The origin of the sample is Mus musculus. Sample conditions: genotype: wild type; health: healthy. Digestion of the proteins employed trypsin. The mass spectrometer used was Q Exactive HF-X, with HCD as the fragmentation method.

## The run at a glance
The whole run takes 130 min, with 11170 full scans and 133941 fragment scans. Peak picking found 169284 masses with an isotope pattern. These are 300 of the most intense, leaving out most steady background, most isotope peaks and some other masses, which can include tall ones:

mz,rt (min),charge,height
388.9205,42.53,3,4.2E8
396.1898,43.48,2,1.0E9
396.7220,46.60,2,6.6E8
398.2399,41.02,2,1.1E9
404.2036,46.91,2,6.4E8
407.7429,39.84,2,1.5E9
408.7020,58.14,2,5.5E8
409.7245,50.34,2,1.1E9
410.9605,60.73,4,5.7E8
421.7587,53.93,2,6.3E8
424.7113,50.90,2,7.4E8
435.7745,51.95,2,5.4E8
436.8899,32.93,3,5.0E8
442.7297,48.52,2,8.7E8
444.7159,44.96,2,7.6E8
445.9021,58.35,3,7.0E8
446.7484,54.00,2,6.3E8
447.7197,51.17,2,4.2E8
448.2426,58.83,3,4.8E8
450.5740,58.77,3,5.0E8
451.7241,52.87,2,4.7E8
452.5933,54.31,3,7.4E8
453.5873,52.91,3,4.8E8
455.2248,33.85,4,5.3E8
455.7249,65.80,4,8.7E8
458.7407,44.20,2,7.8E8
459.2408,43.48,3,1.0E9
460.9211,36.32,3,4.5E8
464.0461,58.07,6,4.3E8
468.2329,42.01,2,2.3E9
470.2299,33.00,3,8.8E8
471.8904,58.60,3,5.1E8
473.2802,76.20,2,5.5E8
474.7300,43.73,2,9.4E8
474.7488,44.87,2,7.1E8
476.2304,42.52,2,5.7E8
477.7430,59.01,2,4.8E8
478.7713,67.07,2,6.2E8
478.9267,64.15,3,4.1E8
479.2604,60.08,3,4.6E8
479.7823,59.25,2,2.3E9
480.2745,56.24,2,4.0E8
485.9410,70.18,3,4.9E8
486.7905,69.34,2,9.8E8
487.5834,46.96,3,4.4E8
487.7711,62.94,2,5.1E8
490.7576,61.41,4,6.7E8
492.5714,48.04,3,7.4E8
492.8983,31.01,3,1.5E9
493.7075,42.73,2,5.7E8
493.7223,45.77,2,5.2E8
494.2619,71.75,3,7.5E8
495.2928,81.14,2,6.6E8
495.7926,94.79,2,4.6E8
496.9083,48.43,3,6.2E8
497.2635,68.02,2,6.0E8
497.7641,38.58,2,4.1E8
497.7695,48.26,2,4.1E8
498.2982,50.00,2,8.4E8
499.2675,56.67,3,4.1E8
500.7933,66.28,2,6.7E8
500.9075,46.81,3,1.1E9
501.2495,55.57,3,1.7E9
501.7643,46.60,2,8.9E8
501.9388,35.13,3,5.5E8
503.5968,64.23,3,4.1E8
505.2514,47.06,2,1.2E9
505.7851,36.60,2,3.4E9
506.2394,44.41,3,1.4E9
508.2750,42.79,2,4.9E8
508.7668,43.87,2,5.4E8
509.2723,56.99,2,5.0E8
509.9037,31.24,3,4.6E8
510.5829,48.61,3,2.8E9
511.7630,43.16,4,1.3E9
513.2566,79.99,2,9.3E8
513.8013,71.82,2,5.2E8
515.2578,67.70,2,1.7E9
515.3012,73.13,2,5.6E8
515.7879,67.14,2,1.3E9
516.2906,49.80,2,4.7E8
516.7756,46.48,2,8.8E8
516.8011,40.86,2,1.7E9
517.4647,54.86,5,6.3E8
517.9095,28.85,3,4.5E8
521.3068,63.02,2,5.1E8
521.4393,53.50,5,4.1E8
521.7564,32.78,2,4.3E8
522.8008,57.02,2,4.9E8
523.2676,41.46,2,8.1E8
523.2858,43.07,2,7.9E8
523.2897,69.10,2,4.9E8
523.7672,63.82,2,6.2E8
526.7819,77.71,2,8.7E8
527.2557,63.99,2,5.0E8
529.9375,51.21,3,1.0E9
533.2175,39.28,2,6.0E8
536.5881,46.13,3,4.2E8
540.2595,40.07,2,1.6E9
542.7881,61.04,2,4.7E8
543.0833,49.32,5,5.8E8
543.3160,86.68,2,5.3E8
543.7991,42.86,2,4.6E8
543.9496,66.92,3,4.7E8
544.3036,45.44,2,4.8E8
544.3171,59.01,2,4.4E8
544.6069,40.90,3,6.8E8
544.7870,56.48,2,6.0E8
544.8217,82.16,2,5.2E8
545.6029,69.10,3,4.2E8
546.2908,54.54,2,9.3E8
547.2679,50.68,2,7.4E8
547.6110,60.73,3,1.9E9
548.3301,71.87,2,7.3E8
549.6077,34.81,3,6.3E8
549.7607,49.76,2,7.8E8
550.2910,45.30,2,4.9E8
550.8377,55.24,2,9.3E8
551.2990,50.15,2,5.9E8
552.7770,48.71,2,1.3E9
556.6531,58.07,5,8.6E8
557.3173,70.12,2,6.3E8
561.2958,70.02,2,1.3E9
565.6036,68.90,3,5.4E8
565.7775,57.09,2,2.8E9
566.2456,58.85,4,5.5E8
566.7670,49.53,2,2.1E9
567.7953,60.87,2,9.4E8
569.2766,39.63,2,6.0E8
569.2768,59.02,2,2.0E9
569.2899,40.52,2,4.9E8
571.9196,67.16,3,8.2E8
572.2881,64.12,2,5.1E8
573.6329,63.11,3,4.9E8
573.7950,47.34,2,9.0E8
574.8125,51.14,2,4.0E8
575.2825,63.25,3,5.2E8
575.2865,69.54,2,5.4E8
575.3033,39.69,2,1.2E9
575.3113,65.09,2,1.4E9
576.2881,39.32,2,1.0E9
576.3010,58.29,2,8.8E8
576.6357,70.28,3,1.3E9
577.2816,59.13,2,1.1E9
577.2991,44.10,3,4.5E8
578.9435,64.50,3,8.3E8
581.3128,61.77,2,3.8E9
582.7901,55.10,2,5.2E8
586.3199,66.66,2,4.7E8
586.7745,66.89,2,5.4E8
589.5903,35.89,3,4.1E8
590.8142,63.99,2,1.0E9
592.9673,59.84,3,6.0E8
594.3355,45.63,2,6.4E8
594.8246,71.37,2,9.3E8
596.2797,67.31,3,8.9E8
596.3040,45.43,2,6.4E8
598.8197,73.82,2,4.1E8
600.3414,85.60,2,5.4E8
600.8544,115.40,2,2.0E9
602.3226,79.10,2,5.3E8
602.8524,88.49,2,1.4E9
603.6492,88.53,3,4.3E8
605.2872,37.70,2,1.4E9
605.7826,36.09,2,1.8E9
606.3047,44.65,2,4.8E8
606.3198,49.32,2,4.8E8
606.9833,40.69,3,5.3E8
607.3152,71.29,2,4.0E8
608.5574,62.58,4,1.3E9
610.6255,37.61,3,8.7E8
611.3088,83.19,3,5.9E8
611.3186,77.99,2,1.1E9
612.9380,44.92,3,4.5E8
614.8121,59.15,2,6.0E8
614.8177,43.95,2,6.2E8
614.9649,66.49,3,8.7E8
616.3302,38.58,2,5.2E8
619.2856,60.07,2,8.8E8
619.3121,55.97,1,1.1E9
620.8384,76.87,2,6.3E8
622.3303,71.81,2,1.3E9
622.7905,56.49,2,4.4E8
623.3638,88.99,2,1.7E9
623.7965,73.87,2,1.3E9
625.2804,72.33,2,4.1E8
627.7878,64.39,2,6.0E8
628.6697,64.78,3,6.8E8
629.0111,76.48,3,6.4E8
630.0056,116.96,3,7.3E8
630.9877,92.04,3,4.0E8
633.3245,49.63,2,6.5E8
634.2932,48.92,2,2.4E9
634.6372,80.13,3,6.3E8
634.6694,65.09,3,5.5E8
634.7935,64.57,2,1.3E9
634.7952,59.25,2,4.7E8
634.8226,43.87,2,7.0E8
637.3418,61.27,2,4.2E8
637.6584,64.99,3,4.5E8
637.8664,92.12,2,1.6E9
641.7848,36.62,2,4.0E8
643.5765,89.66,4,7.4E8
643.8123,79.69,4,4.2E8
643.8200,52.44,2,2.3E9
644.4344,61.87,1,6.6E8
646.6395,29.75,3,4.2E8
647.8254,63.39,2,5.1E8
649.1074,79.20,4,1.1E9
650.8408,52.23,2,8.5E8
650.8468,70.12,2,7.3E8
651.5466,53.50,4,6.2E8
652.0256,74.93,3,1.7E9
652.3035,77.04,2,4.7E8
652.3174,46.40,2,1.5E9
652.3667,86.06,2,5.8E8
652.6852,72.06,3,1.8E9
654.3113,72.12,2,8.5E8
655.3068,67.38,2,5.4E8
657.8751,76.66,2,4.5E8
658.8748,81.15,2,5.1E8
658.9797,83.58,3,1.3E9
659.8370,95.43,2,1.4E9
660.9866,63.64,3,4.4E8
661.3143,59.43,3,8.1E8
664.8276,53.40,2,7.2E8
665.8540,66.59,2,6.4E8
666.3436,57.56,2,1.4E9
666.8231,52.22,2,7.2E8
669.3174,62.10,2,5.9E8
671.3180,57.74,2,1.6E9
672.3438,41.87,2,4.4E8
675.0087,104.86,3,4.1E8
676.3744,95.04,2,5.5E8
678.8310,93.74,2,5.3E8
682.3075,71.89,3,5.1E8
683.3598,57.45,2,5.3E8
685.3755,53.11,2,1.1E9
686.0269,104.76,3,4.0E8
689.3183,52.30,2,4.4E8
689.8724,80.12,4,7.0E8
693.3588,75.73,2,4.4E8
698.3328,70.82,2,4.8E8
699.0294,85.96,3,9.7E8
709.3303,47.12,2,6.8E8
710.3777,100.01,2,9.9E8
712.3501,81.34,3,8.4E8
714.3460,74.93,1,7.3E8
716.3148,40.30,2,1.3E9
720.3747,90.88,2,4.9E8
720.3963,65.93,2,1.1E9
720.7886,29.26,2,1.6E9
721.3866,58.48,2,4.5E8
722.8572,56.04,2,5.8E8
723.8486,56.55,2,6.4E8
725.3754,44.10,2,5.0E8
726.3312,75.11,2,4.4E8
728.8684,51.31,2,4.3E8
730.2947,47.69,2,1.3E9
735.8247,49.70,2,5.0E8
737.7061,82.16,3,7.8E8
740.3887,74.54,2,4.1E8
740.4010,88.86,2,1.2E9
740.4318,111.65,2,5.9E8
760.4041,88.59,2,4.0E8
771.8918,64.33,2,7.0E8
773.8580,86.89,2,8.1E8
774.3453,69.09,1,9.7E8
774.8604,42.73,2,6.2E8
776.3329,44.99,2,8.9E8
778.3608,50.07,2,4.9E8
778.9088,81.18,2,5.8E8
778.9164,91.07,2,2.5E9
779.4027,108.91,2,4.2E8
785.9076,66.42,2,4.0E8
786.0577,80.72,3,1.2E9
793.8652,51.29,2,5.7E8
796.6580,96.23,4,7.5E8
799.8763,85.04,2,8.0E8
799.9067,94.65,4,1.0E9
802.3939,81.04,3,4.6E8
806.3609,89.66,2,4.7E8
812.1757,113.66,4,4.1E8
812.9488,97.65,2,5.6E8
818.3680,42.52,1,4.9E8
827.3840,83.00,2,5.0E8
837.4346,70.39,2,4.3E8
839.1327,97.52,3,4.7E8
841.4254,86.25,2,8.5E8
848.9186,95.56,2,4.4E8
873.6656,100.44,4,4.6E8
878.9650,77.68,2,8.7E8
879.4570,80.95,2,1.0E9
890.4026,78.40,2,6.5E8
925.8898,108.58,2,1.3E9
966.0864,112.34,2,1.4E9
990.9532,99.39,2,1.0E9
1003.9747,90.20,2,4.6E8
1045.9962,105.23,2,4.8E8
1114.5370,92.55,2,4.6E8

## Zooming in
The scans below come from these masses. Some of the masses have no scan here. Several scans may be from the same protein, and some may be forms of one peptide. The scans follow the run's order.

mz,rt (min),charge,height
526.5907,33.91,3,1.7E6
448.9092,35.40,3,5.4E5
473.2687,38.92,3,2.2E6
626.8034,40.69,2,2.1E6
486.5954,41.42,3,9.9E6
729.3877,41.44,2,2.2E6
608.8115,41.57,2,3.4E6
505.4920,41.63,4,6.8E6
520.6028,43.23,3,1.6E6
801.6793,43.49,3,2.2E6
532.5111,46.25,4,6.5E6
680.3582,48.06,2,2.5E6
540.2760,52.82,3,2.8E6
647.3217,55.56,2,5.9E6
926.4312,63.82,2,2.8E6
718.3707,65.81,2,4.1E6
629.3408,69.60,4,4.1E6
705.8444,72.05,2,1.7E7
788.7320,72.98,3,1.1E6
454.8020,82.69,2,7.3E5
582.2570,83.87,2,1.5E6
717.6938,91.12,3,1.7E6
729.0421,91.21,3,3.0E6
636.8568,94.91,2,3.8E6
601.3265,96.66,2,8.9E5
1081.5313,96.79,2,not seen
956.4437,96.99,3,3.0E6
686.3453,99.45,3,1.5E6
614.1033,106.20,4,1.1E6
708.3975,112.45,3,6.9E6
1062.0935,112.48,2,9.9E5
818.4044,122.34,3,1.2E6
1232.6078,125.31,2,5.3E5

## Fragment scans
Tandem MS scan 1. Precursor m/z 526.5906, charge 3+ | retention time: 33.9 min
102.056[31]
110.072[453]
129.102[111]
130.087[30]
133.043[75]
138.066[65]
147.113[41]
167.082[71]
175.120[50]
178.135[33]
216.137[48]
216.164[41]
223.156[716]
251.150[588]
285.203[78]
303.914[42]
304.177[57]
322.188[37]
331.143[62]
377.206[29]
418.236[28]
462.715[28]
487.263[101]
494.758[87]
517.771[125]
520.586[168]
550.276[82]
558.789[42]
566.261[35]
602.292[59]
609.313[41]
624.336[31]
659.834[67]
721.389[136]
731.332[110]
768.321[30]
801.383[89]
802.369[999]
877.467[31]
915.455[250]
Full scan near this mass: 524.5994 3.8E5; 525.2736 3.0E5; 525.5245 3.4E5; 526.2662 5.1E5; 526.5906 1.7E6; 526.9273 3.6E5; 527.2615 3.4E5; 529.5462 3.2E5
Plausible peptides: {"QMTTQGEELREQK": "90%"}
From: Golgin subfamily A member 4 (Golga4, Q91VW5)
What each peak is: 102.056 (immonium E) | 129.102 (y1-H2O) | 130.087 (y1-NH3) | 147.113 (y1) | 494.758 (y8^2+) | 520.586 (parent-H2O^3+) | 550.276 (y9-NH3^2+) | 558.789 (y9^2+) | 609.313 (y10^2+) | 659.834 (y11^2+)

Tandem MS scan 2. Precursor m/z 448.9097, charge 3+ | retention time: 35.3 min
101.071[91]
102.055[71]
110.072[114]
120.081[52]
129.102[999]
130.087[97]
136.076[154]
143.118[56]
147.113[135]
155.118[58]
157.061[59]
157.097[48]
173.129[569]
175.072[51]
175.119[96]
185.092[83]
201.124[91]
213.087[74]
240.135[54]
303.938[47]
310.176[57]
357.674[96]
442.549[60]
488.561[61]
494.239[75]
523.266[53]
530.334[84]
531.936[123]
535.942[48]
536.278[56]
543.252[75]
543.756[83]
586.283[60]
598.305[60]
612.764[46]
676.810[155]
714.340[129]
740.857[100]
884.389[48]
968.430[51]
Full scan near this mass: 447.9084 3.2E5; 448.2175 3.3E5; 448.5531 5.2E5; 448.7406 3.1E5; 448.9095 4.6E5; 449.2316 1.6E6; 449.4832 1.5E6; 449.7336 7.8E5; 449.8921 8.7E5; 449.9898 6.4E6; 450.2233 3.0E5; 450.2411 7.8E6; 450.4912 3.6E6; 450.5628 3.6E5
Plausible peptides: {"KNSEEQVAALQK": "60%"}
From: Golgin subfamily A member 4 (Golga4, Q91VW5), if the peptide is right
What each peak is: 101.071 (immonium Q) | 102.055 (immonium E) | 129.102 (y1-H2O) | 130.087 (y1-NH3) | 147.113 (y1) | 530.334 (y5)

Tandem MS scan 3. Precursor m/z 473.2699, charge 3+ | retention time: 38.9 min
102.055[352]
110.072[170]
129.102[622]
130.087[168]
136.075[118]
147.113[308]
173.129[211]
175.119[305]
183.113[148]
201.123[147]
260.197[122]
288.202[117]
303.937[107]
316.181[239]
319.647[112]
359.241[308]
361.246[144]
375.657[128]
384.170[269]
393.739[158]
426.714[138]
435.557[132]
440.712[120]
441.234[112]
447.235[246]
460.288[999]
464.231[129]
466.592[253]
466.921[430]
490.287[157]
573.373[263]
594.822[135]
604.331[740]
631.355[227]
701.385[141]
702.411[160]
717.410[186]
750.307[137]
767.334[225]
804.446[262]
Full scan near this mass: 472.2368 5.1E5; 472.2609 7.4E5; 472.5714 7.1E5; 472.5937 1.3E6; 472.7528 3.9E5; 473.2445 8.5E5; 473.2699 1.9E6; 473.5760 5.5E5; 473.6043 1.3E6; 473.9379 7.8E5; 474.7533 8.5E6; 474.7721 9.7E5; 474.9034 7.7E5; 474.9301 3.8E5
Plausible peptides: {"KKEVESLNETLK": "99%"}
From: Golgin subfamily A member 4 (Golga4, Q91VW5)
What each peak is: 102.055 (immonium E) | 129.102 (b2^2+) | 130.087 (y1-NH3) | 147.113 (y1) | 260.197 (y2) | 361.246 (y3) | 490.287 (y4) | 604.331 (y5) | 701.385 (b6) | 717.410 (y6) | 804.446 (y7)

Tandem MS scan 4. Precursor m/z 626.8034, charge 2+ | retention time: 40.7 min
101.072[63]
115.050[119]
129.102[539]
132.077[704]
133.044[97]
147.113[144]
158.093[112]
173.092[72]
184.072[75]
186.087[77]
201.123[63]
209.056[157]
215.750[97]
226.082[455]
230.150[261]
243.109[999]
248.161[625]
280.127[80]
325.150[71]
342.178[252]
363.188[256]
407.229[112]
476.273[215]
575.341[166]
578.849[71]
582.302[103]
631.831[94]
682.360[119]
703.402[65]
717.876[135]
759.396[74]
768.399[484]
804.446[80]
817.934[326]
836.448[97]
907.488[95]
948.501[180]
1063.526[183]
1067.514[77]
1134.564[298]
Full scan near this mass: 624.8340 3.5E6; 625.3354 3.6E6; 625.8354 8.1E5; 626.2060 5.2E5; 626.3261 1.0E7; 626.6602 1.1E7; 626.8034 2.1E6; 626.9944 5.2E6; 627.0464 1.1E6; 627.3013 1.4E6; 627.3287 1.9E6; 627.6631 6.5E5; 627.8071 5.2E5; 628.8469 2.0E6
Plausible peptides: {"NAC[+57.0215]AATVGTPYK": "90%"}
From: Golgin subfamily A member 4 (Golga4, Q91VW5)
What each peak is: 129.102 (y1-H2O) | 133.044 (immonium C(cam)) | 147.113 (y1) | 158.093 (a2) | 186.087 (b2) | 407.229 (y3) | 836.448 (y8) | 907.488 (y9) | 1067.514 (y10)
Probable second peptide in the scan: NQVTATKADGSTQVIDTK, charge 3, m/z 626.33; its peaks: 243.109 (b2) | 248.161 (y2) | 342.178 (b3) | 363.188 (y3) | 476.273 (y4) | 575.341 (y5) | 703.402 (y6) | 804.446 (y7) | 948.501 (y9) | 1063.526 (y10) | 1134.564 (y11)

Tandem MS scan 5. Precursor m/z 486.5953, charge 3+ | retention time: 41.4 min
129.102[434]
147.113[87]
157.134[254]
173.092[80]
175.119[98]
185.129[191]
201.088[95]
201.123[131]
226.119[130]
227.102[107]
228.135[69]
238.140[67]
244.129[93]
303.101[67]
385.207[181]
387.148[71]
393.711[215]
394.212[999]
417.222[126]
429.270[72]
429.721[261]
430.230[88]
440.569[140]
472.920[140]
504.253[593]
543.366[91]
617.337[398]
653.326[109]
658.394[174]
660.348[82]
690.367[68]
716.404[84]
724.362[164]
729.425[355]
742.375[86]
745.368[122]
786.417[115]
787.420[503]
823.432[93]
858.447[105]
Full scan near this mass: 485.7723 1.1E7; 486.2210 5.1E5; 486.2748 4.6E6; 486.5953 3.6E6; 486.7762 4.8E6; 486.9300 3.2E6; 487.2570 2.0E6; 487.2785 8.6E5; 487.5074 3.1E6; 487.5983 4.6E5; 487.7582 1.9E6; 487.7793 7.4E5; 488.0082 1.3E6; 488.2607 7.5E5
Plausible peptides: {"EAQDKVAVLSQNR": "99%"}
From: Acetyl-CoA acetyltransferase, cytosolic (Acat2, Q8CAY6)
What each peak is: 173.092 (a2) | 175.119 (y1) | 201.088 (b2) | 417.222 (y3) | 504.253 (y4) | 617.337 (y5) | 653.326 (b6-H2O) | 716.404 (y6) | 724.362 (b7-H2O) | 742.375 (b7) | 823.432 (b8-H2O)

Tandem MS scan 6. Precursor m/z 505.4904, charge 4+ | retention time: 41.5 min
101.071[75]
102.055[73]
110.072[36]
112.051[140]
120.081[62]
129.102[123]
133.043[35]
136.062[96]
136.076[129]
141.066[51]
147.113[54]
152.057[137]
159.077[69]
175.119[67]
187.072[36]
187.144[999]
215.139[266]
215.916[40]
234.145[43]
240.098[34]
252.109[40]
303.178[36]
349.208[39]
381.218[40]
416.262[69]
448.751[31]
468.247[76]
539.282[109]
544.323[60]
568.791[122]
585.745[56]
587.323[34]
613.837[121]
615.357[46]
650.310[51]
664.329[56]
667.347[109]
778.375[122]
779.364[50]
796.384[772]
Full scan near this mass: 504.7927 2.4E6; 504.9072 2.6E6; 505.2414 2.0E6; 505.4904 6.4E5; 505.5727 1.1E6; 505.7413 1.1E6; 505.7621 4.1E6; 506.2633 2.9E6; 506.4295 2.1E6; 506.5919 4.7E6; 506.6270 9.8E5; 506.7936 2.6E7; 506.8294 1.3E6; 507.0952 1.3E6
Plausible peptides: {"NHMAEESKNEYAAQLQR": "90%"}
From: Cdc42-interacting protein 4 (Trip10, Q8CJ53)
What each peak is: 101.071 (immonium Q) | 102.055 (immonium E) | 110.072 (immonium H) | 136.076 (immonium Y) | 175.119 (y1) | 252.109 (b2) | 303.178 (y2) | 416.262 (y3) | 544.323 (y4) | 585.745 (b10^2+) | 615.357 (y5)
Probable second peptide in the scan: TIEQASFSK, charge 2, m/z 505.76; its peaks: 147.113 (y1) | 215.139 (b2) | 234.145 (y2) | 468.247 (y4) | 539.282 (y5) | 667.347 (y6) | 796.384 (y7)

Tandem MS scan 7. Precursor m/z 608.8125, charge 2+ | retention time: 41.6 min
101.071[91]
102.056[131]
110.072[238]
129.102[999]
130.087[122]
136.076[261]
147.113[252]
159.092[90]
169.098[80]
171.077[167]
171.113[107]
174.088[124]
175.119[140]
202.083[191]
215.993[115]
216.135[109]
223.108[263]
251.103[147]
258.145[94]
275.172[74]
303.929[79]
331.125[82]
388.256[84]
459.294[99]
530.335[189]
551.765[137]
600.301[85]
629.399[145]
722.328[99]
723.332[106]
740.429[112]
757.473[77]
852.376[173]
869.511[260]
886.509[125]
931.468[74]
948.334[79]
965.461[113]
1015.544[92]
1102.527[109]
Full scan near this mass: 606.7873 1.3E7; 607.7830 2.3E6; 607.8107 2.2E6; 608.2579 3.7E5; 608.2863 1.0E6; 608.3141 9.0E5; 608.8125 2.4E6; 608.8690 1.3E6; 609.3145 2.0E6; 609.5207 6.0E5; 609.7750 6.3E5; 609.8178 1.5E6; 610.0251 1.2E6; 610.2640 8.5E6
Plausible peptides: {"NSEEQVAALQK": "99%"}
From: Golgin subfamily A member 4 (Golga4, Q91VW5)
What each peak is: 101.071 (immonium Q) | 102.056 (immonium E) | 129.102 (y1-H2O) | 130.087 (y1-NH3) | 147.113 (y1) | 174.088 (a2) | 202.083 (b2) | 258.145 (y2-NH3) | 275.172 (y2) | 331.125 (b3) | 388.256 (y3) | 459.294 (y4) | 530.335 (y5) | 600.301 (parent-NH3^2+) | 629.399 (y6) | 740.429 (y7-NH3) | 886.509 (y8) | 1015.544 (y9)

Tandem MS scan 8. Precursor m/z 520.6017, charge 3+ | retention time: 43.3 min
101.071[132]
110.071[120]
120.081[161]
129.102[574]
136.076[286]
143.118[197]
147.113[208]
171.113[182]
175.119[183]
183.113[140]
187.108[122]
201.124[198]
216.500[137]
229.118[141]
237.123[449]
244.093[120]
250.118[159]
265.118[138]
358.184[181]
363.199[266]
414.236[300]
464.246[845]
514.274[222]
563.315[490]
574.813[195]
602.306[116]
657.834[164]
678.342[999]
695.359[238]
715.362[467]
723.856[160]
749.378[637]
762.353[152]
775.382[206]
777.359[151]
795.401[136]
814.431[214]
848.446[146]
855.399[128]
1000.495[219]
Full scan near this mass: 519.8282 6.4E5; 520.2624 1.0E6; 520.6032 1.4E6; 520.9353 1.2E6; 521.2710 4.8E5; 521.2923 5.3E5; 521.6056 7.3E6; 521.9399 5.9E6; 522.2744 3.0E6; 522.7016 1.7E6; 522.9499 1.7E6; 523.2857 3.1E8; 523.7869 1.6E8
Plausible peptides: {"LDQDINATKADVEK": "90%"}
From: Cdc42-interacting protein 4 (Trip10, Q8CJ53)
What each peak is: 101.071 (immonium Q) | 129.102 (y1-H2O) | 147.113 (y1) | 201.124 (a2) | 229.118 (b2) | 602.306 (y11^2+) | 657.834 (y12-NH3^2+) | 723.856 (y13^2+)

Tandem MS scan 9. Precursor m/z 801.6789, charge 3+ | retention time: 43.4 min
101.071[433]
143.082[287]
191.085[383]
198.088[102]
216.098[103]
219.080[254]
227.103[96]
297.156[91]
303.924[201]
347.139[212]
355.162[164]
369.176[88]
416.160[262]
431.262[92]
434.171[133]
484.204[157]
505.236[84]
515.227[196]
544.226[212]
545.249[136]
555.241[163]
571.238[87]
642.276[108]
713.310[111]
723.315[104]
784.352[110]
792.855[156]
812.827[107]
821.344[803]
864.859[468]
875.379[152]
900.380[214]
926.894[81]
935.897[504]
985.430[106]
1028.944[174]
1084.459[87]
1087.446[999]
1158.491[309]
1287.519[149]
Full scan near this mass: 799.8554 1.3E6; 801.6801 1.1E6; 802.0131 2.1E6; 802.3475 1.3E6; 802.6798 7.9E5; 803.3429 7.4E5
Plausible peptides: {"SMQSVAASPEQEAPDSQDC[+57.0215]THK": "99%"}
From: Golgin subfamily A member 4 (Golga4, Q91VW5)
What each peak is: 101.071 (immonium Q) | 143.082 (internal AA) | 191.085 (a2) | 198.088 (internal QS-H2O) | 216.098 (internal QS) | 219.080 (b2) | 227.103 (internal PE) | 347.139 (b3) | 355.162 (internal PEQ) | 416.160 (b4-H2O) | 434.171 (b4) | 484.204 (internal PEQE) | 515.227 (b5-H2O) | 544.226 (y9^2+) | 545.249 (y4) | 555.241 (internal PEQEA) | 571.238 (y10-NH3^2+) | 812.827 (y14-NH3^2+) | 821.344 (y14^2+) | 864.859 (y15^2+) | 900.380 (y16^2+) | 926.894 (y17-H2O^2+) | 935.897 (y17^2+) | 985.430 (y18^2+) | 1028.944 (y19^2+) | 1084.459 (y20-NH3^2+) | 1087.446 (y9) | 1158.491 (y10) | 1287.519 (y11)

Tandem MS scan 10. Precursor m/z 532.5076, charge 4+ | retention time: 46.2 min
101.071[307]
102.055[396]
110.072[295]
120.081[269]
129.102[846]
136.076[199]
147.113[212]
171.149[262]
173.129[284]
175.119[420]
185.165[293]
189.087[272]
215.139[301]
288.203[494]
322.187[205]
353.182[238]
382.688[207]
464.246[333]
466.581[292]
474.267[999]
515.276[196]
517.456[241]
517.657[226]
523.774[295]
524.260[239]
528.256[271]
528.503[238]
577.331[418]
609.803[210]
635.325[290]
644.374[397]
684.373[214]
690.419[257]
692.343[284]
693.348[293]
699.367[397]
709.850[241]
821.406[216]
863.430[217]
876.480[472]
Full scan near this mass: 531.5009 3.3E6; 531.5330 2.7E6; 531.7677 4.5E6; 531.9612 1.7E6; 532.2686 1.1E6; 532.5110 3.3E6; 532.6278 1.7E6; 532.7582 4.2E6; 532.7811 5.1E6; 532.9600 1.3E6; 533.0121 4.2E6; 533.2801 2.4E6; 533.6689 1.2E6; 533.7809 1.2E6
Plausible peptides: {"DKHAEQMEEKEQGLGELR": "90%"}
From: Golgin subfamily A member 4 (Golga4, Q91VW5)
What each peak is: 101.071 (immonium Q) | 102.055 (immonium E) | 110.072 (immonium H) | 175.119 (y1) | 288.203 (y2) | 474.267 (y4) | 528.256 (parent-NH3^4+) | 528.503 (parent-NH3^4+ isotope) | 635.325 (y11-H2O^2+) | 644.374 (y6) | 709.850 (y12^2+)

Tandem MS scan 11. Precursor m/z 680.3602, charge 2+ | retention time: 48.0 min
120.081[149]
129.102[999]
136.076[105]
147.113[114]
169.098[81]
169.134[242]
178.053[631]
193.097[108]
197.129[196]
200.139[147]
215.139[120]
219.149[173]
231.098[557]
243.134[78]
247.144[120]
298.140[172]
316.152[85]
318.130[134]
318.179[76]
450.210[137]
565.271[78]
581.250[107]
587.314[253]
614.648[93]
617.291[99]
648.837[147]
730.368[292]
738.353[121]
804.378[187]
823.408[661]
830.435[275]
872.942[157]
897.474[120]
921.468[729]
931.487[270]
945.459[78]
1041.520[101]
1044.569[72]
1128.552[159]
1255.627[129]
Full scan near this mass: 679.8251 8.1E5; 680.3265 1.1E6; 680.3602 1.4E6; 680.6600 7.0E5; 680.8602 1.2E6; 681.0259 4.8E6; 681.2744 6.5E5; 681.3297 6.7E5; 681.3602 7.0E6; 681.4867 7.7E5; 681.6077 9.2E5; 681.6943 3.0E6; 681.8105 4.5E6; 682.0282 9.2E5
Plausible peptides: {"VSELTGQVQAAEK": "90%"}
From: Golgin subfamily A member 4 (Golga4, Q91VW5)
What each peak is: 129.102 (y1-H2O) | 147.113 (y1) | 169.098 (b2-H2O) | 298.140 (b3-H2O) | 316.152 (b3) | 587.314 (b6) | 830.435 (y8) | 931.487 (y9) | 1044.569 (y10)

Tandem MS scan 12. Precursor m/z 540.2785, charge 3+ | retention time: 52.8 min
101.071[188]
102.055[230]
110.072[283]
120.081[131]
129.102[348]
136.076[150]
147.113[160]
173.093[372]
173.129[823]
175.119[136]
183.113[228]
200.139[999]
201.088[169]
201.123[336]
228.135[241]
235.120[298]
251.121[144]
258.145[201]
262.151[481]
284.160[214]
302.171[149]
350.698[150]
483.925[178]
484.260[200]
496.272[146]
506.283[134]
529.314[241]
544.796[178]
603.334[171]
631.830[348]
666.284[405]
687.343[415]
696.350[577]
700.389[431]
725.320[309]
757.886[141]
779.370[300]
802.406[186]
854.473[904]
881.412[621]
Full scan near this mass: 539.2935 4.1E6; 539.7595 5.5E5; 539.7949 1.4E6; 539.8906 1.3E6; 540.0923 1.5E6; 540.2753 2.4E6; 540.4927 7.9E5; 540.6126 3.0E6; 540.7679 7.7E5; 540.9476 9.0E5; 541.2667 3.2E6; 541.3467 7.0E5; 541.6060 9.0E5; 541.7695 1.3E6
Plausible peptides: {"NLESSPHPEVPAVSR": "99%"}
From: Golgin subfamily A member 4 (Golga4, Q91VW5)
What each peak is: 102.055 (immonium E) | 110.072 (immonium H) | 175.119 (y1) | 200.139 (a2) | 228.135 (b2) | 235.120 (internal PH) | 258.145 (internal AVS) | 262.151 (y2) | 496.272 (y9^2+) | 529.314 (y5) | 544.796 (y10^2+) | 631.830 (y12^2+) | 687.343 (y13-H2O^2+) | 696.350 (y13^2+) | 854.473 (y8)

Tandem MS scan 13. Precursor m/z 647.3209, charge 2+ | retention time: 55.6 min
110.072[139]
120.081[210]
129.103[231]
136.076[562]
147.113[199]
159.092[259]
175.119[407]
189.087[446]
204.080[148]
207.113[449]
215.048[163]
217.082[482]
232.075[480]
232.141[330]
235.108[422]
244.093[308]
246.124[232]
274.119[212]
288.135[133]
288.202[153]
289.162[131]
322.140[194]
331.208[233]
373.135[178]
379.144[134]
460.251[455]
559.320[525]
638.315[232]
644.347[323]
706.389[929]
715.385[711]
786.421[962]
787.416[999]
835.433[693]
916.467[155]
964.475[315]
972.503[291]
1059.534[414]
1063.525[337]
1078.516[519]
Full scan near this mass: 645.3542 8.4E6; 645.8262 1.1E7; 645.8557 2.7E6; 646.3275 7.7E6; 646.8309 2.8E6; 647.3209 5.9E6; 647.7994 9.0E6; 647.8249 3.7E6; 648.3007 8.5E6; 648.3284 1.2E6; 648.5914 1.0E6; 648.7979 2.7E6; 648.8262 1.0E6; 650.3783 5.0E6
Plausible peptides: {"YASWAANQINR": "99%"}
From: ER membrane protein complex subunit 2 (Emc2, Q9CRD2)
What each peak is: 136.076 (immonium Y) | 159.092 (immonium W) | 175.119 (y1) | 207.113 (a2) | 235.108 (b2) | 289.162 (y2) | 322.140 (b3) | 638.315 (parent-H2O^2+) | 644.347 (y5) | 715.385 (y6) | 786.421 (y7) | 972.503 (y8) | 1059.534 (y9)
Probable second peptide in the scan: SENEEFVEVGR, charge 2, m/z 647.80; its peaks: 217.082 (b2) | 232.141 (y2) | 331.208 (y3) | 460.251 (y4) | 559.320 (y5) | 706.389 (y6) | 835.433 (y7) | 964.475 (y8) | 1078.516 (y9)

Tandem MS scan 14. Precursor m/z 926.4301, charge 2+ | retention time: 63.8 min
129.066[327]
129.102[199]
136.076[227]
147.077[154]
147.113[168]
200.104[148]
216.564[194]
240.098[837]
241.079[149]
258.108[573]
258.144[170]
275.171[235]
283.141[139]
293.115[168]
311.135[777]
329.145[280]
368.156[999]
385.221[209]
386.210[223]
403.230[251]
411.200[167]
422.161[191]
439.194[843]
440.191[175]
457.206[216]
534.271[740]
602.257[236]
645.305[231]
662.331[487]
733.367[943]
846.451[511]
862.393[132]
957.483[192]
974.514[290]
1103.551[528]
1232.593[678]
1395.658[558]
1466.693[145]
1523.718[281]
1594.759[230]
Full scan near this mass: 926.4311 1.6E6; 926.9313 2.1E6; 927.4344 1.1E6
Plausible peptides: {"EQAGAYEEQLAQMQQK": "99%"}
From: Golgin subfamily A member 4 (Golga4, Q91VW5)
What each peak is: 129.066 (internal AG) | 129.102 (y1-H2O) | 136.076 (immonium Y) | 147.113 (y1) | 200.104 (internal QA) | 240.098 (b2-H2O) | 241.079 (b2-NH3) | 258.108 (b2) | 258.144 (y2-NH3) | 275.171 (y2) | 293.115 (internal YE) | 311.135 (b3-H2O) | 329.145 (b3) | 368.156 (b4-H2O) | 385.221 (y3-H2O) | 403.230 (y3) | 439.194 (b5-H2O) | 457.206 (b5) | 534.271 (y4) | 602.257 (b6-H2O) | 645.305 (y5-NH3) | 662.331 (y5) | 733.367 (y6) | 846.451 (y7) | 957.483 (y8-NH3) | 974.514 (y8) | 1103.551 (y9) | 1232.593 (y10) | 1395.658 (y11) | 1466.693 (y12) | 1523.718 (y13) | 1594.759 (y14)

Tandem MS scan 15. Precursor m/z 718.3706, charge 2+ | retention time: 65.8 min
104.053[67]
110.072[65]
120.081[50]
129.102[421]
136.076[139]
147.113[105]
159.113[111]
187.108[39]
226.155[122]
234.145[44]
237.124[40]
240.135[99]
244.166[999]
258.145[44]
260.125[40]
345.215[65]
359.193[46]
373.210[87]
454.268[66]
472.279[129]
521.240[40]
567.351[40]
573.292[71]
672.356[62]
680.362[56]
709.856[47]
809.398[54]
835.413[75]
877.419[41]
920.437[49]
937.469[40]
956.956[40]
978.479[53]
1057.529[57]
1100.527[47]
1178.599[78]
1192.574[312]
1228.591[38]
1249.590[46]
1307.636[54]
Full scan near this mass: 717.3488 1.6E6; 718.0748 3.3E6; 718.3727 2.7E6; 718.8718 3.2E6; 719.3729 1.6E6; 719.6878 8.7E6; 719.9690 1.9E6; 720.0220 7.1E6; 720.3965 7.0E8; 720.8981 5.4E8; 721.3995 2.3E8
Plausible peptides: {"KESLDVYELDPK": "99%"}
From: Acid ceramidase (Asah1, Q9WV54)
What each peak is: 129.102 (y1-H2O) | 136.076 (immonium Y) | 147.113 (y1) | 226.155 (y2-H2O) | 240.135 (b2-H2O) | 244.166 (y2) | 258.145 (b2) | 359.193 (y3) | 454.268 (y4-H2O) | 472.279 (y4) | 573.292 (b5) | 672.356 (b6) | 709.856 (parent-NH3^2+) | 835.413 (b7) | 978.479 (y8) | 1178.599 (y10) | 1192.574 (b10) | 1307.636 (y11)

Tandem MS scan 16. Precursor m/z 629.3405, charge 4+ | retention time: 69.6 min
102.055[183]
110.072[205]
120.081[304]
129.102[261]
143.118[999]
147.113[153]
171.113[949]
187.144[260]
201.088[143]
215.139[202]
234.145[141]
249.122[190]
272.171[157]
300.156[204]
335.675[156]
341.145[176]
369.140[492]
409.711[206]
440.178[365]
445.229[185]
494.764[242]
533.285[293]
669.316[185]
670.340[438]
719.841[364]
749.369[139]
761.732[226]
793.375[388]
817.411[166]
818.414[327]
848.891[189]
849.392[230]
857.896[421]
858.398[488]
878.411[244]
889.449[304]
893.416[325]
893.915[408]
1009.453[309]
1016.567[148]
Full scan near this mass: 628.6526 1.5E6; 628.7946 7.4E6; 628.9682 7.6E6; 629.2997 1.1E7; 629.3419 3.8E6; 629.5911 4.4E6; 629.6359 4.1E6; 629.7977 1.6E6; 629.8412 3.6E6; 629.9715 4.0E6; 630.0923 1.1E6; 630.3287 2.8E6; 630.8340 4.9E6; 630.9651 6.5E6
Plausible peptides: {"LTQEKEQQESLALEELELQKK": "60%"}
From: Golgin subfamily A member 4 (Golga4, Q91VW5), if the peptide is right
What each peak is: 102.055 (immonium E) | 129.102 (y1-H2O) | 147.113 (y1) | 187.144 (a2) | 215.139 (b2) | 1016.567 (y8)

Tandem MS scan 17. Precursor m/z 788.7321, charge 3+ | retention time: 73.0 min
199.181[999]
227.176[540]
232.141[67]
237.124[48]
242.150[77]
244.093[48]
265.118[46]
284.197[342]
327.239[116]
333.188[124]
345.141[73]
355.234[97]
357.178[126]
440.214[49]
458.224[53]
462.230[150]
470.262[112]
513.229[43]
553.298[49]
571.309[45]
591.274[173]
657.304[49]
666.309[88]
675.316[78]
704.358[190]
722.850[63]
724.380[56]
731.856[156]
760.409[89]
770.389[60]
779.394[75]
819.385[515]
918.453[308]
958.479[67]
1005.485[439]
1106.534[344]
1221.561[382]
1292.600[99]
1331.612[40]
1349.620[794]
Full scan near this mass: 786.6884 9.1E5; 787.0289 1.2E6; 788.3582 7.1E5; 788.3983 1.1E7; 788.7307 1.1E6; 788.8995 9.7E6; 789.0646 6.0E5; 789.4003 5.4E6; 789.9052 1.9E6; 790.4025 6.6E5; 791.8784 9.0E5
Plausible peptides: {"TYLAPAHVGSGAYGAVC[+57.0215]SAIDKR": "60%"}
From: Mitogen-activated protein kinase 13 (Mapk13, Q9Z1B7), if the peptide is right
What each peak is: 237.124 (a2) | 265.118 (b2) | 958.479 (y19^2+)
Probable second peptide in the scan: ILGADTSVDLEETGR, charge 2, m/z 788.40; its peaks: 227.176 (b2) | 232.141 (y2) | 284.197 (b3) | 333.188 (y3) | 355.234 (b4) | 462.230 (y4) | 470.262 (b5) | 571.309 (b6) | 591.274 (y5) | 704.358 (y6) | 819.385 (y7) | 918.453 (y8) | 1005.485 (y9) | 1106.534 (y10) | 1221.561 (y11) | 1292.600 (y12) | 1349.620 (y13)

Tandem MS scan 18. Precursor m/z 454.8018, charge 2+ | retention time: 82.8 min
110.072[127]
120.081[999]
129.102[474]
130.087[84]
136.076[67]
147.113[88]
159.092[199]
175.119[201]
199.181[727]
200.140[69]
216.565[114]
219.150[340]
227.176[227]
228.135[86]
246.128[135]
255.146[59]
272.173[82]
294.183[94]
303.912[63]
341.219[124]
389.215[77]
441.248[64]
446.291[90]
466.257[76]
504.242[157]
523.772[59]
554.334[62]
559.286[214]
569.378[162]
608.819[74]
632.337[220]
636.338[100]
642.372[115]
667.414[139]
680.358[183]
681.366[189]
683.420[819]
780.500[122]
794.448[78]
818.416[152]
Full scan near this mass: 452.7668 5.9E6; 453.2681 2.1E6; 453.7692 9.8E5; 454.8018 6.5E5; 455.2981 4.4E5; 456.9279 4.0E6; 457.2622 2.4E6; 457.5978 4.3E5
Plausible peptides: {"KLILFFK": "99%"}
From: Nuclear receptor corepressor 1 (Ncor1, Q60974)
What each peak is: 120.081 (immonium F) | 129.102 (y1-H2O) | 130.087 (y1-NH3) | 147.113 (y1) | 294.183 (y2) | 441.248 (y3) | 446.291 (parent-NH3^2+) | 554.334 (y4) | 667.414 (y5) | 780.500 (y6)
Probable second peptide in the scan: FVADLWKDVDR, charge 3, m/z 455.24; its peaks: 175.119 (y1) | 389.215 (y3) | 504.242 (y4) | 632.337 (y5) | 818.416 (y6)

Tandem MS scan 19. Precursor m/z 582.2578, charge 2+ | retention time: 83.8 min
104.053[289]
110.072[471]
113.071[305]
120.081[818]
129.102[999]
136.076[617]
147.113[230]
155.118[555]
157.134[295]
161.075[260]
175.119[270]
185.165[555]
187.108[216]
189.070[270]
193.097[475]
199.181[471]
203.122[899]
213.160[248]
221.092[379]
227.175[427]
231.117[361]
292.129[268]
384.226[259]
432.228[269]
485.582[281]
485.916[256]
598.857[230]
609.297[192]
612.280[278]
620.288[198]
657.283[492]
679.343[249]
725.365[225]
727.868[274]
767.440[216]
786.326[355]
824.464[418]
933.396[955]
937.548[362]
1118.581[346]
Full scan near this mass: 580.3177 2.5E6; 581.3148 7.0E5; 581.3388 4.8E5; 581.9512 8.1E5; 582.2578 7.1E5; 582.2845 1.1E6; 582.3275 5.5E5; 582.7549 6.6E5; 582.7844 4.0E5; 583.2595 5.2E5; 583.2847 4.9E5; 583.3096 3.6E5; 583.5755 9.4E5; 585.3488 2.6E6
Plausible peptides: {"VMFEYMMGR": "99%"}
From: Golgin subfamily A member 4 (Golga4, Q91VW5)
What each peak is: 104.053 (immonium M) | 120.081 (immonium F) | 136.076 (immonium Y) | 175.119 (y1) | 203.122 (a2) | 231.117 (b2) | 657.283 (y5) | 786.326 (y6) | 933.396 (y7)

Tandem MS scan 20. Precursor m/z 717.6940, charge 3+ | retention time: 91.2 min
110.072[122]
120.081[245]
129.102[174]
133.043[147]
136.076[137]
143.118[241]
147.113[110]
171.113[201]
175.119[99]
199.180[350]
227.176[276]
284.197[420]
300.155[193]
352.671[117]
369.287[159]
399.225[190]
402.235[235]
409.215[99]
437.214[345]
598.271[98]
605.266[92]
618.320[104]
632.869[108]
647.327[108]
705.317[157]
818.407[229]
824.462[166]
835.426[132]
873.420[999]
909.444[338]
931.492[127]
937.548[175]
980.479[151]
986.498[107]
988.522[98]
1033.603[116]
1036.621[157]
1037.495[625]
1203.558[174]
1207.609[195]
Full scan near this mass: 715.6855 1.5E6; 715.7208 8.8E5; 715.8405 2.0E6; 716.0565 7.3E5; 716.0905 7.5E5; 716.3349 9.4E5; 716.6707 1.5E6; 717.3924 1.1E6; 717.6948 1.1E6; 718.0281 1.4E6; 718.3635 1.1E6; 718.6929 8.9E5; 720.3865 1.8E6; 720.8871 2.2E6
Plausible peptides: {"QLEDHVLIGC[+57.0215]LPEELEEK": "90%"}
From: Golgin subfamily A member 4 (Golga4, Q91VW5)
What each peak is: 110.072 (immonium H) | 129.102 (y1-H2O) | 133.043 (immonium C(cam)) | 147.113 (y1) | 284.197 (internal LIG) | 352.671 (b6-H2O^2+) | 409.215 (b7-H2O^2+) | 437.214 (y7^2+) | 598.271 (internal PEELE) | 605.266 (b5-H2O) | 647.327 (y5) | 705.317 (b6-NH3) | 818.407 (b7-NH3) | 835.426 (b7) | 873.420 (y7) | 931.492 (b8-NH3) | 986.498 (y8) | 1203.558 (y10)

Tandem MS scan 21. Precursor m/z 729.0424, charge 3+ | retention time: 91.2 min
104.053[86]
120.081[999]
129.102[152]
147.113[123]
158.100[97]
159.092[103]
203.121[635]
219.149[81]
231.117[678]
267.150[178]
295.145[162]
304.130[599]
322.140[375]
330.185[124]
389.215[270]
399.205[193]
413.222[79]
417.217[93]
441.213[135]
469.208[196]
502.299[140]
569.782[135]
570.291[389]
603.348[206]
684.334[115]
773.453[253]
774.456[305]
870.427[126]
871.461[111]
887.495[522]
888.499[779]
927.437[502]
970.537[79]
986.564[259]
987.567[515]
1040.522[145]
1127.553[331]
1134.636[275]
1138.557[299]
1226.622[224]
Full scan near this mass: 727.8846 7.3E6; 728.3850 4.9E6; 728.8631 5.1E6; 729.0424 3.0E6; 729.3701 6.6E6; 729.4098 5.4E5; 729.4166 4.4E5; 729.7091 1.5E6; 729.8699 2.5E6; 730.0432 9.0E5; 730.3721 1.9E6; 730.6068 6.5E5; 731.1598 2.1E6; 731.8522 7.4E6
Plausible peptides: {"GKITFSQWVPLMDESYRK": "60%"}
From: Bifunctional epoxide hydrolase 2 (Ephx2, P34914), if the peptide is right
What each peak is: 104.053 (immonium M) | 120.081 (immonium F) | 129.102 (y1-H2O) | 147.113 (y1) | 159.092 (immonium W) | 569.782 (y9^2+) | 1138.557 (y9)

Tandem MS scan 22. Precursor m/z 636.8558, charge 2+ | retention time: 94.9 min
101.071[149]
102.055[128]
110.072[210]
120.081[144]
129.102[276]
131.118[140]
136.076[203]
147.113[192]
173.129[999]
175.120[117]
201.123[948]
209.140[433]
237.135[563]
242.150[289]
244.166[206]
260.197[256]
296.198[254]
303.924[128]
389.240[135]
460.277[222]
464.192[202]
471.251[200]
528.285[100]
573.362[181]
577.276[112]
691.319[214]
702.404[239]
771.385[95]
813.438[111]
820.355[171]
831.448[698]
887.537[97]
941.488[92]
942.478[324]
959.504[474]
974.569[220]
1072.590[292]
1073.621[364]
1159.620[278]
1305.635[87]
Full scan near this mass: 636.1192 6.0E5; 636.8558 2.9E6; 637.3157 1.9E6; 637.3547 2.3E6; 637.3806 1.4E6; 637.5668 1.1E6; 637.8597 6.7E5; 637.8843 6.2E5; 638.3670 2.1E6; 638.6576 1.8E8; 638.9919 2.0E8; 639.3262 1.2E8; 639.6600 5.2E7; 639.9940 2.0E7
Plausible peptides: {"LSLQEELAELK": "99%"}
From: Golgin subfamily A member 4 (Golga4, Q91VW5)
What each peak is: 101.071 (immonium Q) | 102.055 (immonium E) | 129.102 (y1-H2O) | 147.113 (y1) | 173.129 (a2) | 201.123 (b2) | 242.150 (internal LQ) | 260.197 (y2) | 296.198 (b3-H2O) | 389.240 (y3) | 460.277 (y4) | 471.251 (y8-H2O^2+) | 528.285 (y9-NH3^2+) | 573.362 (y5) | 702.404 (y6) | 813.438 (b7) | 831.448 (y7) | 941.488 (y8-H2O) | 942.478 (y8-NH3) | 959.504 (y8) | 1072.590 (y9) | 1159.620 (y10)

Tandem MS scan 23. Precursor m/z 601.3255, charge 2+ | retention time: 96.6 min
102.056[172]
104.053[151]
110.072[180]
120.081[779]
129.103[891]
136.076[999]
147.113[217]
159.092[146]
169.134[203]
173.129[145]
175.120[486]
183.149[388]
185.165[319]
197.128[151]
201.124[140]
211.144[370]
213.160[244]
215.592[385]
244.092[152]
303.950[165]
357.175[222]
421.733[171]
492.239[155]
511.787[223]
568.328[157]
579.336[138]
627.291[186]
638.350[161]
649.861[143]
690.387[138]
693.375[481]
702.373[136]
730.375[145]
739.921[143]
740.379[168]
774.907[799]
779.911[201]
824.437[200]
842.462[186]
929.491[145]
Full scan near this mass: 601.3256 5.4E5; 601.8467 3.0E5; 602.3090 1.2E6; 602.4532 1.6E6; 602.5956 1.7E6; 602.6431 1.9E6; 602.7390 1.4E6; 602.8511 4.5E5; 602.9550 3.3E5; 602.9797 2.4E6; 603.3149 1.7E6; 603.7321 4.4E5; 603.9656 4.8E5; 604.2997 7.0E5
Plausible peptides: not identified

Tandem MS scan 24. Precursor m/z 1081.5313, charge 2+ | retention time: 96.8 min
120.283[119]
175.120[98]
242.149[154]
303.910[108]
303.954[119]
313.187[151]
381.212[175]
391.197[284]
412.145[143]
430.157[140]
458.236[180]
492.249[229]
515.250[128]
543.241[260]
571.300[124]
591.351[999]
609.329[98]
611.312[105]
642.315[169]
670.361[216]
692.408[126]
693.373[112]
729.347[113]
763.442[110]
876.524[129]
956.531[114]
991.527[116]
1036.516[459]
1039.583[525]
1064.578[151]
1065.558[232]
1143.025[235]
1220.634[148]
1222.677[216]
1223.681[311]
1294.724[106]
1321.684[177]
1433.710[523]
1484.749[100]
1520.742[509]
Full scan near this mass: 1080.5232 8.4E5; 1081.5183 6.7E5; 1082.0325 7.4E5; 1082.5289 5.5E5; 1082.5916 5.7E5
Plausible peptides: {"AADGDLVSPATQPC[+57.0215]AVLDSFK": "90%"}
From: Gamma-taxilin (Txlng, Q8BHN1)
What each peak is: 381.212 (y3) | 412.145 (b5-H2O) | 430.157 (b5) | 515.250 (a6) | 543.241 (b6) | 609.329 (y5) | 642.315 (b7) | 729.347 (b8) | 1036.516 (y9) | 1433.710 (y13) | 1520.742 (y14)

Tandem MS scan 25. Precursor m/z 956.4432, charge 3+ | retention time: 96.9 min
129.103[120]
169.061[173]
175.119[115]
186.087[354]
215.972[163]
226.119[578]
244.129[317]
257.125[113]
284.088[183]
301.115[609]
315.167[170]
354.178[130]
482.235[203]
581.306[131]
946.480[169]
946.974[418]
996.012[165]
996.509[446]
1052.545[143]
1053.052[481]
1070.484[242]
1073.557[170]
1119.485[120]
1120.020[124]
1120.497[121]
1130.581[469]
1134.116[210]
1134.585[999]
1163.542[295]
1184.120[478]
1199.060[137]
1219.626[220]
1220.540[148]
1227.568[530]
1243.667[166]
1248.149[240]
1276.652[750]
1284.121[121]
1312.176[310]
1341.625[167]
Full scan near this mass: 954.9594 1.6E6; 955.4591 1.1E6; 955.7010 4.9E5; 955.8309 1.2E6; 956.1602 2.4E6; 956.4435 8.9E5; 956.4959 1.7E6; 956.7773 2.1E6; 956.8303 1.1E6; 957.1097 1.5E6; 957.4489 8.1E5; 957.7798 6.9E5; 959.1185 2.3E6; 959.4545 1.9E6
Plausible peptides: {"GQDLGASVGDTIEKEFTYEDYETTAK": "90%"}
From: Purine nucleoside phosphorylase (Pnp2, Q9D8C9)
What each peak is: 129.103 (y1-H2O) | 169.061 (b2-NH3) | 186.087 (b2) | 226.119 (internal SVG-H2O) | 244.129 (internal SVG) | 284.088 (b3-NH3) | 301.115 (b3) | 315.167 (internal GASV) | 1070.484 (y18^2+) | 1119.485 (y9) | 1120.020 (y19^2+) | 1120.497 (y9 isotope) | 1163.542 (y20^2+) | 1199.060 (y21^2+) | 1220.540 (y10) | 1227.568 (y22^2+) | 1284.121 (y23^2+) | 1341.625 (y24^2+)

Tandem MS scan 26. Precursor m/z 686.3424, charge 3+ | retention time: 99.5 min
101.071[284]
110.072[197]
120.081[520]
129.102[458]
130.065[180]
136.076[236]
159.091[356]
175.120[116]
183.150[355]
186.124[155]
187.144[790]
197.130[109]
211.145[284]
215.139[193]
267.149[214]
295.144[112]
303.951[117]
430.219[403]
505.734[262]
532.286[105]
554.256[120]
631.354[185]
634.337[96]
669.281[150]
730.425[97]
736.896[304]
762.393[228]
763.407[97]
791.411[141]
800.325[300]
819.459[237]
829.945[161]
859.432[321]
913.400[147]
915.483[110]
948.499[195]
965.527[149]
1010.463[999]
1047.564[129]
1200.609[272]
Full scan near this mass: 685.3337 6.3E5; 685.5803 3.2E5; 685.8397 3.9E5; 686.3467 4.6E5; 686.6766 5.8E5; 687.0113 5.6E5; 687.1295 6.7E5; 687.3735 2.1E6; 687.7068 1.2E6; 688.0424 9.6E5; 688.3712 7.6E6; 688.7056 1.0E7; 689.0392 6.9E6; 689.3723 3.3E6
Plausible peptides: {"GKITFSQWVPLMDESYR": "99%"}
From: Bifunctional epoxide hydrolase 2 (Ephx2, P34914)
What each peak is: 101.071 (immonium Q) | 120.081 (immonium F) | 136.076 (immonium Y) | 159.091 (immonium W) | 175.120 (y1) | 186.124 (b2) | 505.734 (y8^2+) | 554.256 (y4) | 669.281 (y5) | 800.325 (y6) | 913.400 (y7) | 948.499 (b8) | 1010.463 (y8) | 1047.564 (b9)

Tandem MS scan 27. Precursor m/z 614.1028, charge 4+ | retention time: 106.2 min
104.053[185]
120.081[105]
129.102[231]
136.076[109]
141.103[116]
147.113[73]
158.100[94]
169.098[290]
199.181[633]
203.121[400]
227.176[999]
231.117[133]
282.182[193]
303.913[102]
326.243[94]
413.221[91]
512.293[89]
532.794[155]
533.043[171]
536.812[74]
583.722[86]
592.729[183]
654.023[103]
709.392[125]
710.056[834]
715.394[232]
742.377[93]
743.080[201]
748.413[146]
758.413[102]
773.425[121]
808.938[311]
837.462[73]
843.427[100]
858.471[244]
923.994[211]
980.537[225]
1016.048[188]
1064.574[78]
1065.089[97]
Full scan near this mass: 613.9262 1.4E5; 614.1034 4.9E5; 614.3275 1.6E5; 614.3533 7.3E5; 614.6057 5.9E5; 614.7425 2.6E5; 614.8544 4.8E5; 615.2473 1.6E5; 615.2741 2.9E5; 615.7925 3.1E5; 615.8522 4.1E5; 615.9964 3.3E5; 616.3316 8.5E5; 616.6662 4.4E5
Plausible peptides: {"ILVPALMVTAEKDIVLRPEMSK": "90%"}
From: Bifunctional epoxide hydrolase 2 (Ephx2, P34914)
What each peak is: 104.053 (immonium M) | 129.102 (y1-H2O) | 141.103 (internal PA-CO) | 147.113 (y1) | 169.098 (internal PA) | 199.181 (a2) | 203.121 (internal MV-CO) | 227.176 (b2) | 231.117 (internal MV) | 282.182 (internal PAL) | 326.243 (b3) | 413.221 (internal PALM) | 512.293 (internal PALMV) | 532.794 (y19^4+) | 533.043 (y19^4+ isotope) | 536.812 (y9^2+) | 654.023 (y17^3+) | 710.056 (y19^3+) | 743.080 (y20^3+) | 758.413 (y13^2+) | 808.938 (y14^2+) | 843.427 (y7-NH3) | 858.471 (y15^2+) | 923.994 (y16^2+) | 980.537 (y17^2+) | 1016.048 (y18^2+) | 1064.574 (y19^2+)

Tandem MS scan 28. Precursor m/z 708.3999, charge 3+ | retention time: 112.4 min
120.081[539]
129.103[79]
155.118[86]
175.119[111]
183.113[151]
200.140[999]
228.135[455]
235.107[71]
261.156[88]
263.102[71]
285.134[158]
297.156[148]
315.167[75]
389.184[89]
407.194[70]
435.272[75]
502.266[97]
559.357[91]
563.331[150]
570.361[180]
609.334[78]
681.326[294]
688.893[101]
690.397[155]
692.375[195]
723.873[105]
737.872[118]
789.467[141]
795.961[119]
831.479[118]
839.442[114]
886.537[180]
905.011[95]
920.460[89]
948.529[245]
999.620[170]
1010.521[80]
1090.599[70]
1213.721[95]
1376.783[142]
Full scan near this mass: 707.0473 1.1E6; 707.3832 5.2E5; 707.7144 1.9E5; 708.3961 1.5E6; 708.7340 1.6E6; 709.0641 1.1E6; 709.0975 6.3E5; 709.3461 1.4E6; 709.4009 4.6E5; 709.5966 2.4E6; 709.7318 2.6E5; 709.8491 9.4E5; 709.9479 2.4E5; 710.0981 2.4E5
Plausible peptides: {"NLSFATIYDVLSTKPVLNK": "99%"}
From: Acid ceramidase (Asah1, Q9WV54)
What each peak is: 120.081 (immonium F) | 129.103 (y1-H2O) | 200.140 (a2) | 228.135 (b2) | 235.107 (internal SF) | 261.156 (y2) | 297.156 (b3-H2O) | 315.167 (b3) | 407.194 (internal SFAT) | 570.361 (y5) | 688.893 (y12^2+) | 795.961 (y14^2+) | 831.479 (y15^2+) | 886.537 (y8) | 905.011 (y16^2+) | 948.529 (y17^2+) | 999.620 (y9) | 1213.721 (y11) | 1376.783 (y12)

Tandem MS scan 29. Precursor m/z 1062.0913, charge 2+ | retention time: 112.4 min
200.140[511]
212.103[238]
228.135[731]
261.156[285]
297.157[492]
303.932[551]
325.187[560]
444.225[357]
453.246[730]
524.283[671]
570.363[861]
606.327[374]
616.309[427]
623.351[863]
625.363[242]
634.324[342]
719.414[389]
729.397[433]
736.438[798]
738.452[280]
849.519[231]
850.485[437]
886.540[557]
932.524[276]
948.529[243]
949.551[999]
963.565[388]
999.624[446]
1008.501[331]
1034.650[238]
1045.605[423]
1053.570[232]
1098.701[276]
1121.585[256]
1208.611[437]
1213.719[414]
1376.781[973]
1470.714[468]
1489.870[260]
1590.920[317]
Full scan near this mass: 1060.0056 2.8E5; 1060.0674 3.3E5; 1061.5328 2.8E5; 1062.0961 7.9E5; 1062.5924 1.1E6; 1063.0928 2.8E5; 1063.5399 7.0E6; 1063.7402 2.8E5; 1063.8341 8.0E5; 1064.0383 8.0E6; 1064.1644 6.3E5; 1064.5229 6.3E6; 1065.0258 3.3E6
Same neutral mass as scan 28, in a different charge state and at about the same time. The peaks in common include scan 28's b2, y2, y5, y8, y9, y11, y12 and y17^2+.
Plausible peptides: {"NLSFATIYDVLSTKPVLNK": "99%"}
From: Acid ceramidase (Asah1, Q9WV54)
What each peak is: 200.140 (a2) | 228.135 (b2) | 261.156 (y2) | 297.157 (b3-H2O) | 444.225 (b4-H2O) | 570.363 (y5) | 606.327 (a6) | 616.309 (b6-H2O) | 634.324 (b6) | 729.397 (b7-H2O) | 736.438 (y13-H2O^2+) | 886.540 (y8) | 948.529 (y17^2+) | 999.624 (y9) | 1053.570 (parent-NH3^2+) | 1098.701 (y10) | 1213.719 (y11) | 1376.781 (y12) | 1489.870 (y13) | 1590.920 (y14)

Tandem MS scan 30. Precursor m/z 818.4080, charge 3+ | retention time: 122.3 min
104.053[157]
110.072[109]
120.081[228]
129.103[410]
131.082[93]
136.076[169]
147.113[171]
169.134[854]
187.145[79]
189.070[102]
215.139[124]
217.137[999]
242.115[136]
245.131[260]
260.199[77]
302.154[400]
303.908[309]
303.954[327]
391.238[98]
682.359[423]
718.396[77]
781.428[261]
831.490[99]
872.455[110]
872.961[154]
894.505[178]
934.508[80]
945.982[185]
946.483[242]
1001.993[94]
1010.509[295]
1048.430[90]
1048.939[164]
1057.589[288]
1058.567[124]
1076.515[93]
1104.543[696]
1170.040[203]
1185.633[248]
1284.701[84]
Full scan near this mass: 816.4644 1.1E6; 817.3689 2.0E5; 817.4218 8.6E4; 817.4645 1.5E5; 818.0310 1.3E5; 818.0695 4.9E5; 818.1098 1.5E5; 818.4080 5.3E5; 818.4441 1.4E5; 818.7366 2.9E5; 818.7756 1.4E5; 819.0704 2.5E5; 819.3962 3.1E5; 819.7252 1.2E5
Plausible peptides: {"IMGMEFSEDKVQYLVYQMLK at M+1": "99%"}
From: Mitogen-activated protein kinase 13 (Mapk13, Q9Z1B7)
What each peak is: 104.053 (immonium M) | 120.081 (immonium F) | 129.103 (y1-H2O) | 136.076 (immonium Y) | 147.113 (y1) | 189.070 (internal MG) | 217.137 (a2) | 245.131 (b2) | 260.199 (y2) | 302.154 (b3) | 391.238 (y3) | 682.359 (y5) | 781.428 (y6) | 872.455 (y14^2+) | 872.961 (y14^2+ isotope) | 894.505 (y7) | 945.982 (y15^2+) | 946.483 (y15^2+ isotope) | 1001.993 (y16-NH3^2+) | 1010.509 (y16^2+) | 1057.589 (y8) | 1104.543 (y18^2+) | 1185.633 (y9) | 1284.701 (y10)

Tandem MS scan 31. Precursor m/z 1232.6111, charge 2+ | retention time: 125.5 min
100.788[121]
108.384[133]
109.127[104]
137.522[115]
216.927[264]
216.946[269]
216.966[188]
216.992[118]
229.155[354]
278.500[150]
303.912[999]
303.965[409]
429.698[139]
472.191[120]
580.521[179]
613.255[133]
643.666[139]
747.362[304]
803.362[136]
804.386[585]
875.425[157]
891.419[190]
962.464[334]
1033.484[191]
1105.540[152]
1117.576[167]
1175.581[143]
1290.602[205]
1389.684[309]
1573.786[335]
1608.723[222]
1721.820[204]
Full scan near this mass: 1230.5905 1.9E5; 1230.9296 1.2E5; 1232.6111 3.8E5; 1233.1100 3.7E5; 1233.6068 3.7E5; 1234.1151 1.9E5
Plausible peptides: {"YNTAADALAALVDAAASAPQMDVSK": "90%"}
From: Nuclear receptor corepressor 1 (Ncor1, Q60974)
What each peak is: 803.362 (b8-NH3) | 804.386 (y7) | 875.425 (y8) | 891.419 (b9) | 962.464 (b10) | 1033.484 (y10) | 1175.581 (y12) | 1290.602 (y13) | 1389.684 (y14) | 1573.786 (y16)

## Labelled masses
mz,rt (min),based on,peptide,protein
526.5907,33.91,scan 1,QMTTQGEELREQK,Golga4
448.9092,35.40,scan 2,KNSEEQVAALQK (uncertain),"Golga4, if the peptide is right"
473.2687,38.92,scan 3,KKEVESLNETLK,Golga4
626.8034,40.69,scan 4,NAC[+57.0215]AATVGTPYK,Golga4
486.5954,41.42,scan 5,EAQDKVAVLSQNR,Acat2
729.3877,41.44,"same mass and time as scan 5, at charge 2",EAQDKVAVLSQNR,Acat2
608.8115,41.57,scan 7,NSEEQVAALQK,Golga4
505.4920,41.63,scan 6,NHMAEESKNEYAAQLQR,Trip10
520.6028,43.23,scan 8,LDQDINATKADVEK,Trip10
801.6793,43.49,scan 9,SMQSVAASPEQEAPDSQDC[+57.0215]THK,Golga4
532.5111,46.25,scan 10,DKHAEQMEEKEQGLGELR,Golga4
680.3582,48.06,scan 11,VSELTGQVQAAEK,Golga4
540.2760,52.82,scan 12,NLESSPHPEVPAVSR,Golga4
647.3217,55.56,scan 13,YASWAANQINR,Emc2
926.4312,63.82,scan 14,EQAGAYEEQLAQMQQK,Golga4
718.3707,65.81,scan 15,KESLDVYELDPK,Asah1
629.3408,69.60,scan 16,LTQEKEQQESLALEELELQKK (uncertain),"Golga4, if the peptide is right"
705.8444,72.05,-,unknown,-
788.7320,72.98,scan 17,TYLAPAHVGSGAYGAVC[+57.0215]SAIDKR (uncertain),"Mapk13, if the peptide is right"
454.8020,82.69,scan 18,KLILFFK,Ncor1
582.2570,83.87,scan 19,VMFEYMMGR,Golga4
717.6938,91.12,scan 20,QLEDHVLIGC[+57.0215]LPEELEEK,Golga4
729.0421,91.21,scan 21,GKITFSQWVPLMDESYRK (uncertain),"Ephx2, if the peptide is right"
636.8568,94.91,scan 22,LSLQEELAELK,Golga4
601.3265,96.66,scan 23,unknown,-
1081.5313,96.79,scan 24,AADGDLVSPATQPC[+57.0215]AVLDSFK,Txlng
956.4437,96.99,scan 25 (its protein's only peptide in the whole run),GQDLGASVGDTIEKEFTYEDYETTAK,Pnp2 (rests on one peptide)
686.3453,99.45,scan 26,GKITFSQWVPLMDESYR,Ephx2
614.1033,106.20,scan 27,ILVPALMVTAEKDIVLRPEMSK,Ephx2
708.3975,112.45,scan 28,NLSFATIYDVLSTKPVLNK,Asah1
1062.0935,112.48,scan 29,NLSFATIYDVLSTKPVLNK,Asah1
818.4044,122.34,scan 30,IMGMEFSEDKVQYLVYQMLK at M+1,Mapk13
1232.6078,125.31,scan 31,YNTAADALAALVDAAASAPQMDVSK,Ncor1

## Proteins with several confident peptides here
- Scans 1, 3, 4, 7, 9, 10, 11, 12, 14, 19, 20 and 22: 12 peptides of Golgin subfamily A member 4 (Golga4, Q91VW5). These scans cover residues 413-425, 493-503, 832-847, 1075-1092, 1166-1176, 1186-1198, 1553-1564, 1711-1747, 1800-1817, 2156-2167 and 2191-2199 of its 2238 residues. Scans 2 and 16 may belong here too.
- Scans 6 and 8: 2 peptides of Cdc42-interacting protein 4 (Trip10, Q8CJ53). These scans cover residues 158-171 and 180-196 of its 603 residues.
- Scans 15, 28 and 29: 2 peptides of Acid ceramidase (Asah1, Q9WV54). These scans cover residues 298-309 and 347-365 of its 394 residues.
- Scans 18 and 31: 2 peptides of Nuclear receptor corepressor 1 (Ncor1, Q60974). These scans cover residues 288-294 and 1830-1854 of its 2453 residues.
- Scans 26 and 27: 2 peptides of Bifunctional epoxide hydrolase 2 (Ephx2, P34914). These scans cover residues 56-72 and 483-504 of its 554 residues. Scan 21 may belong here too.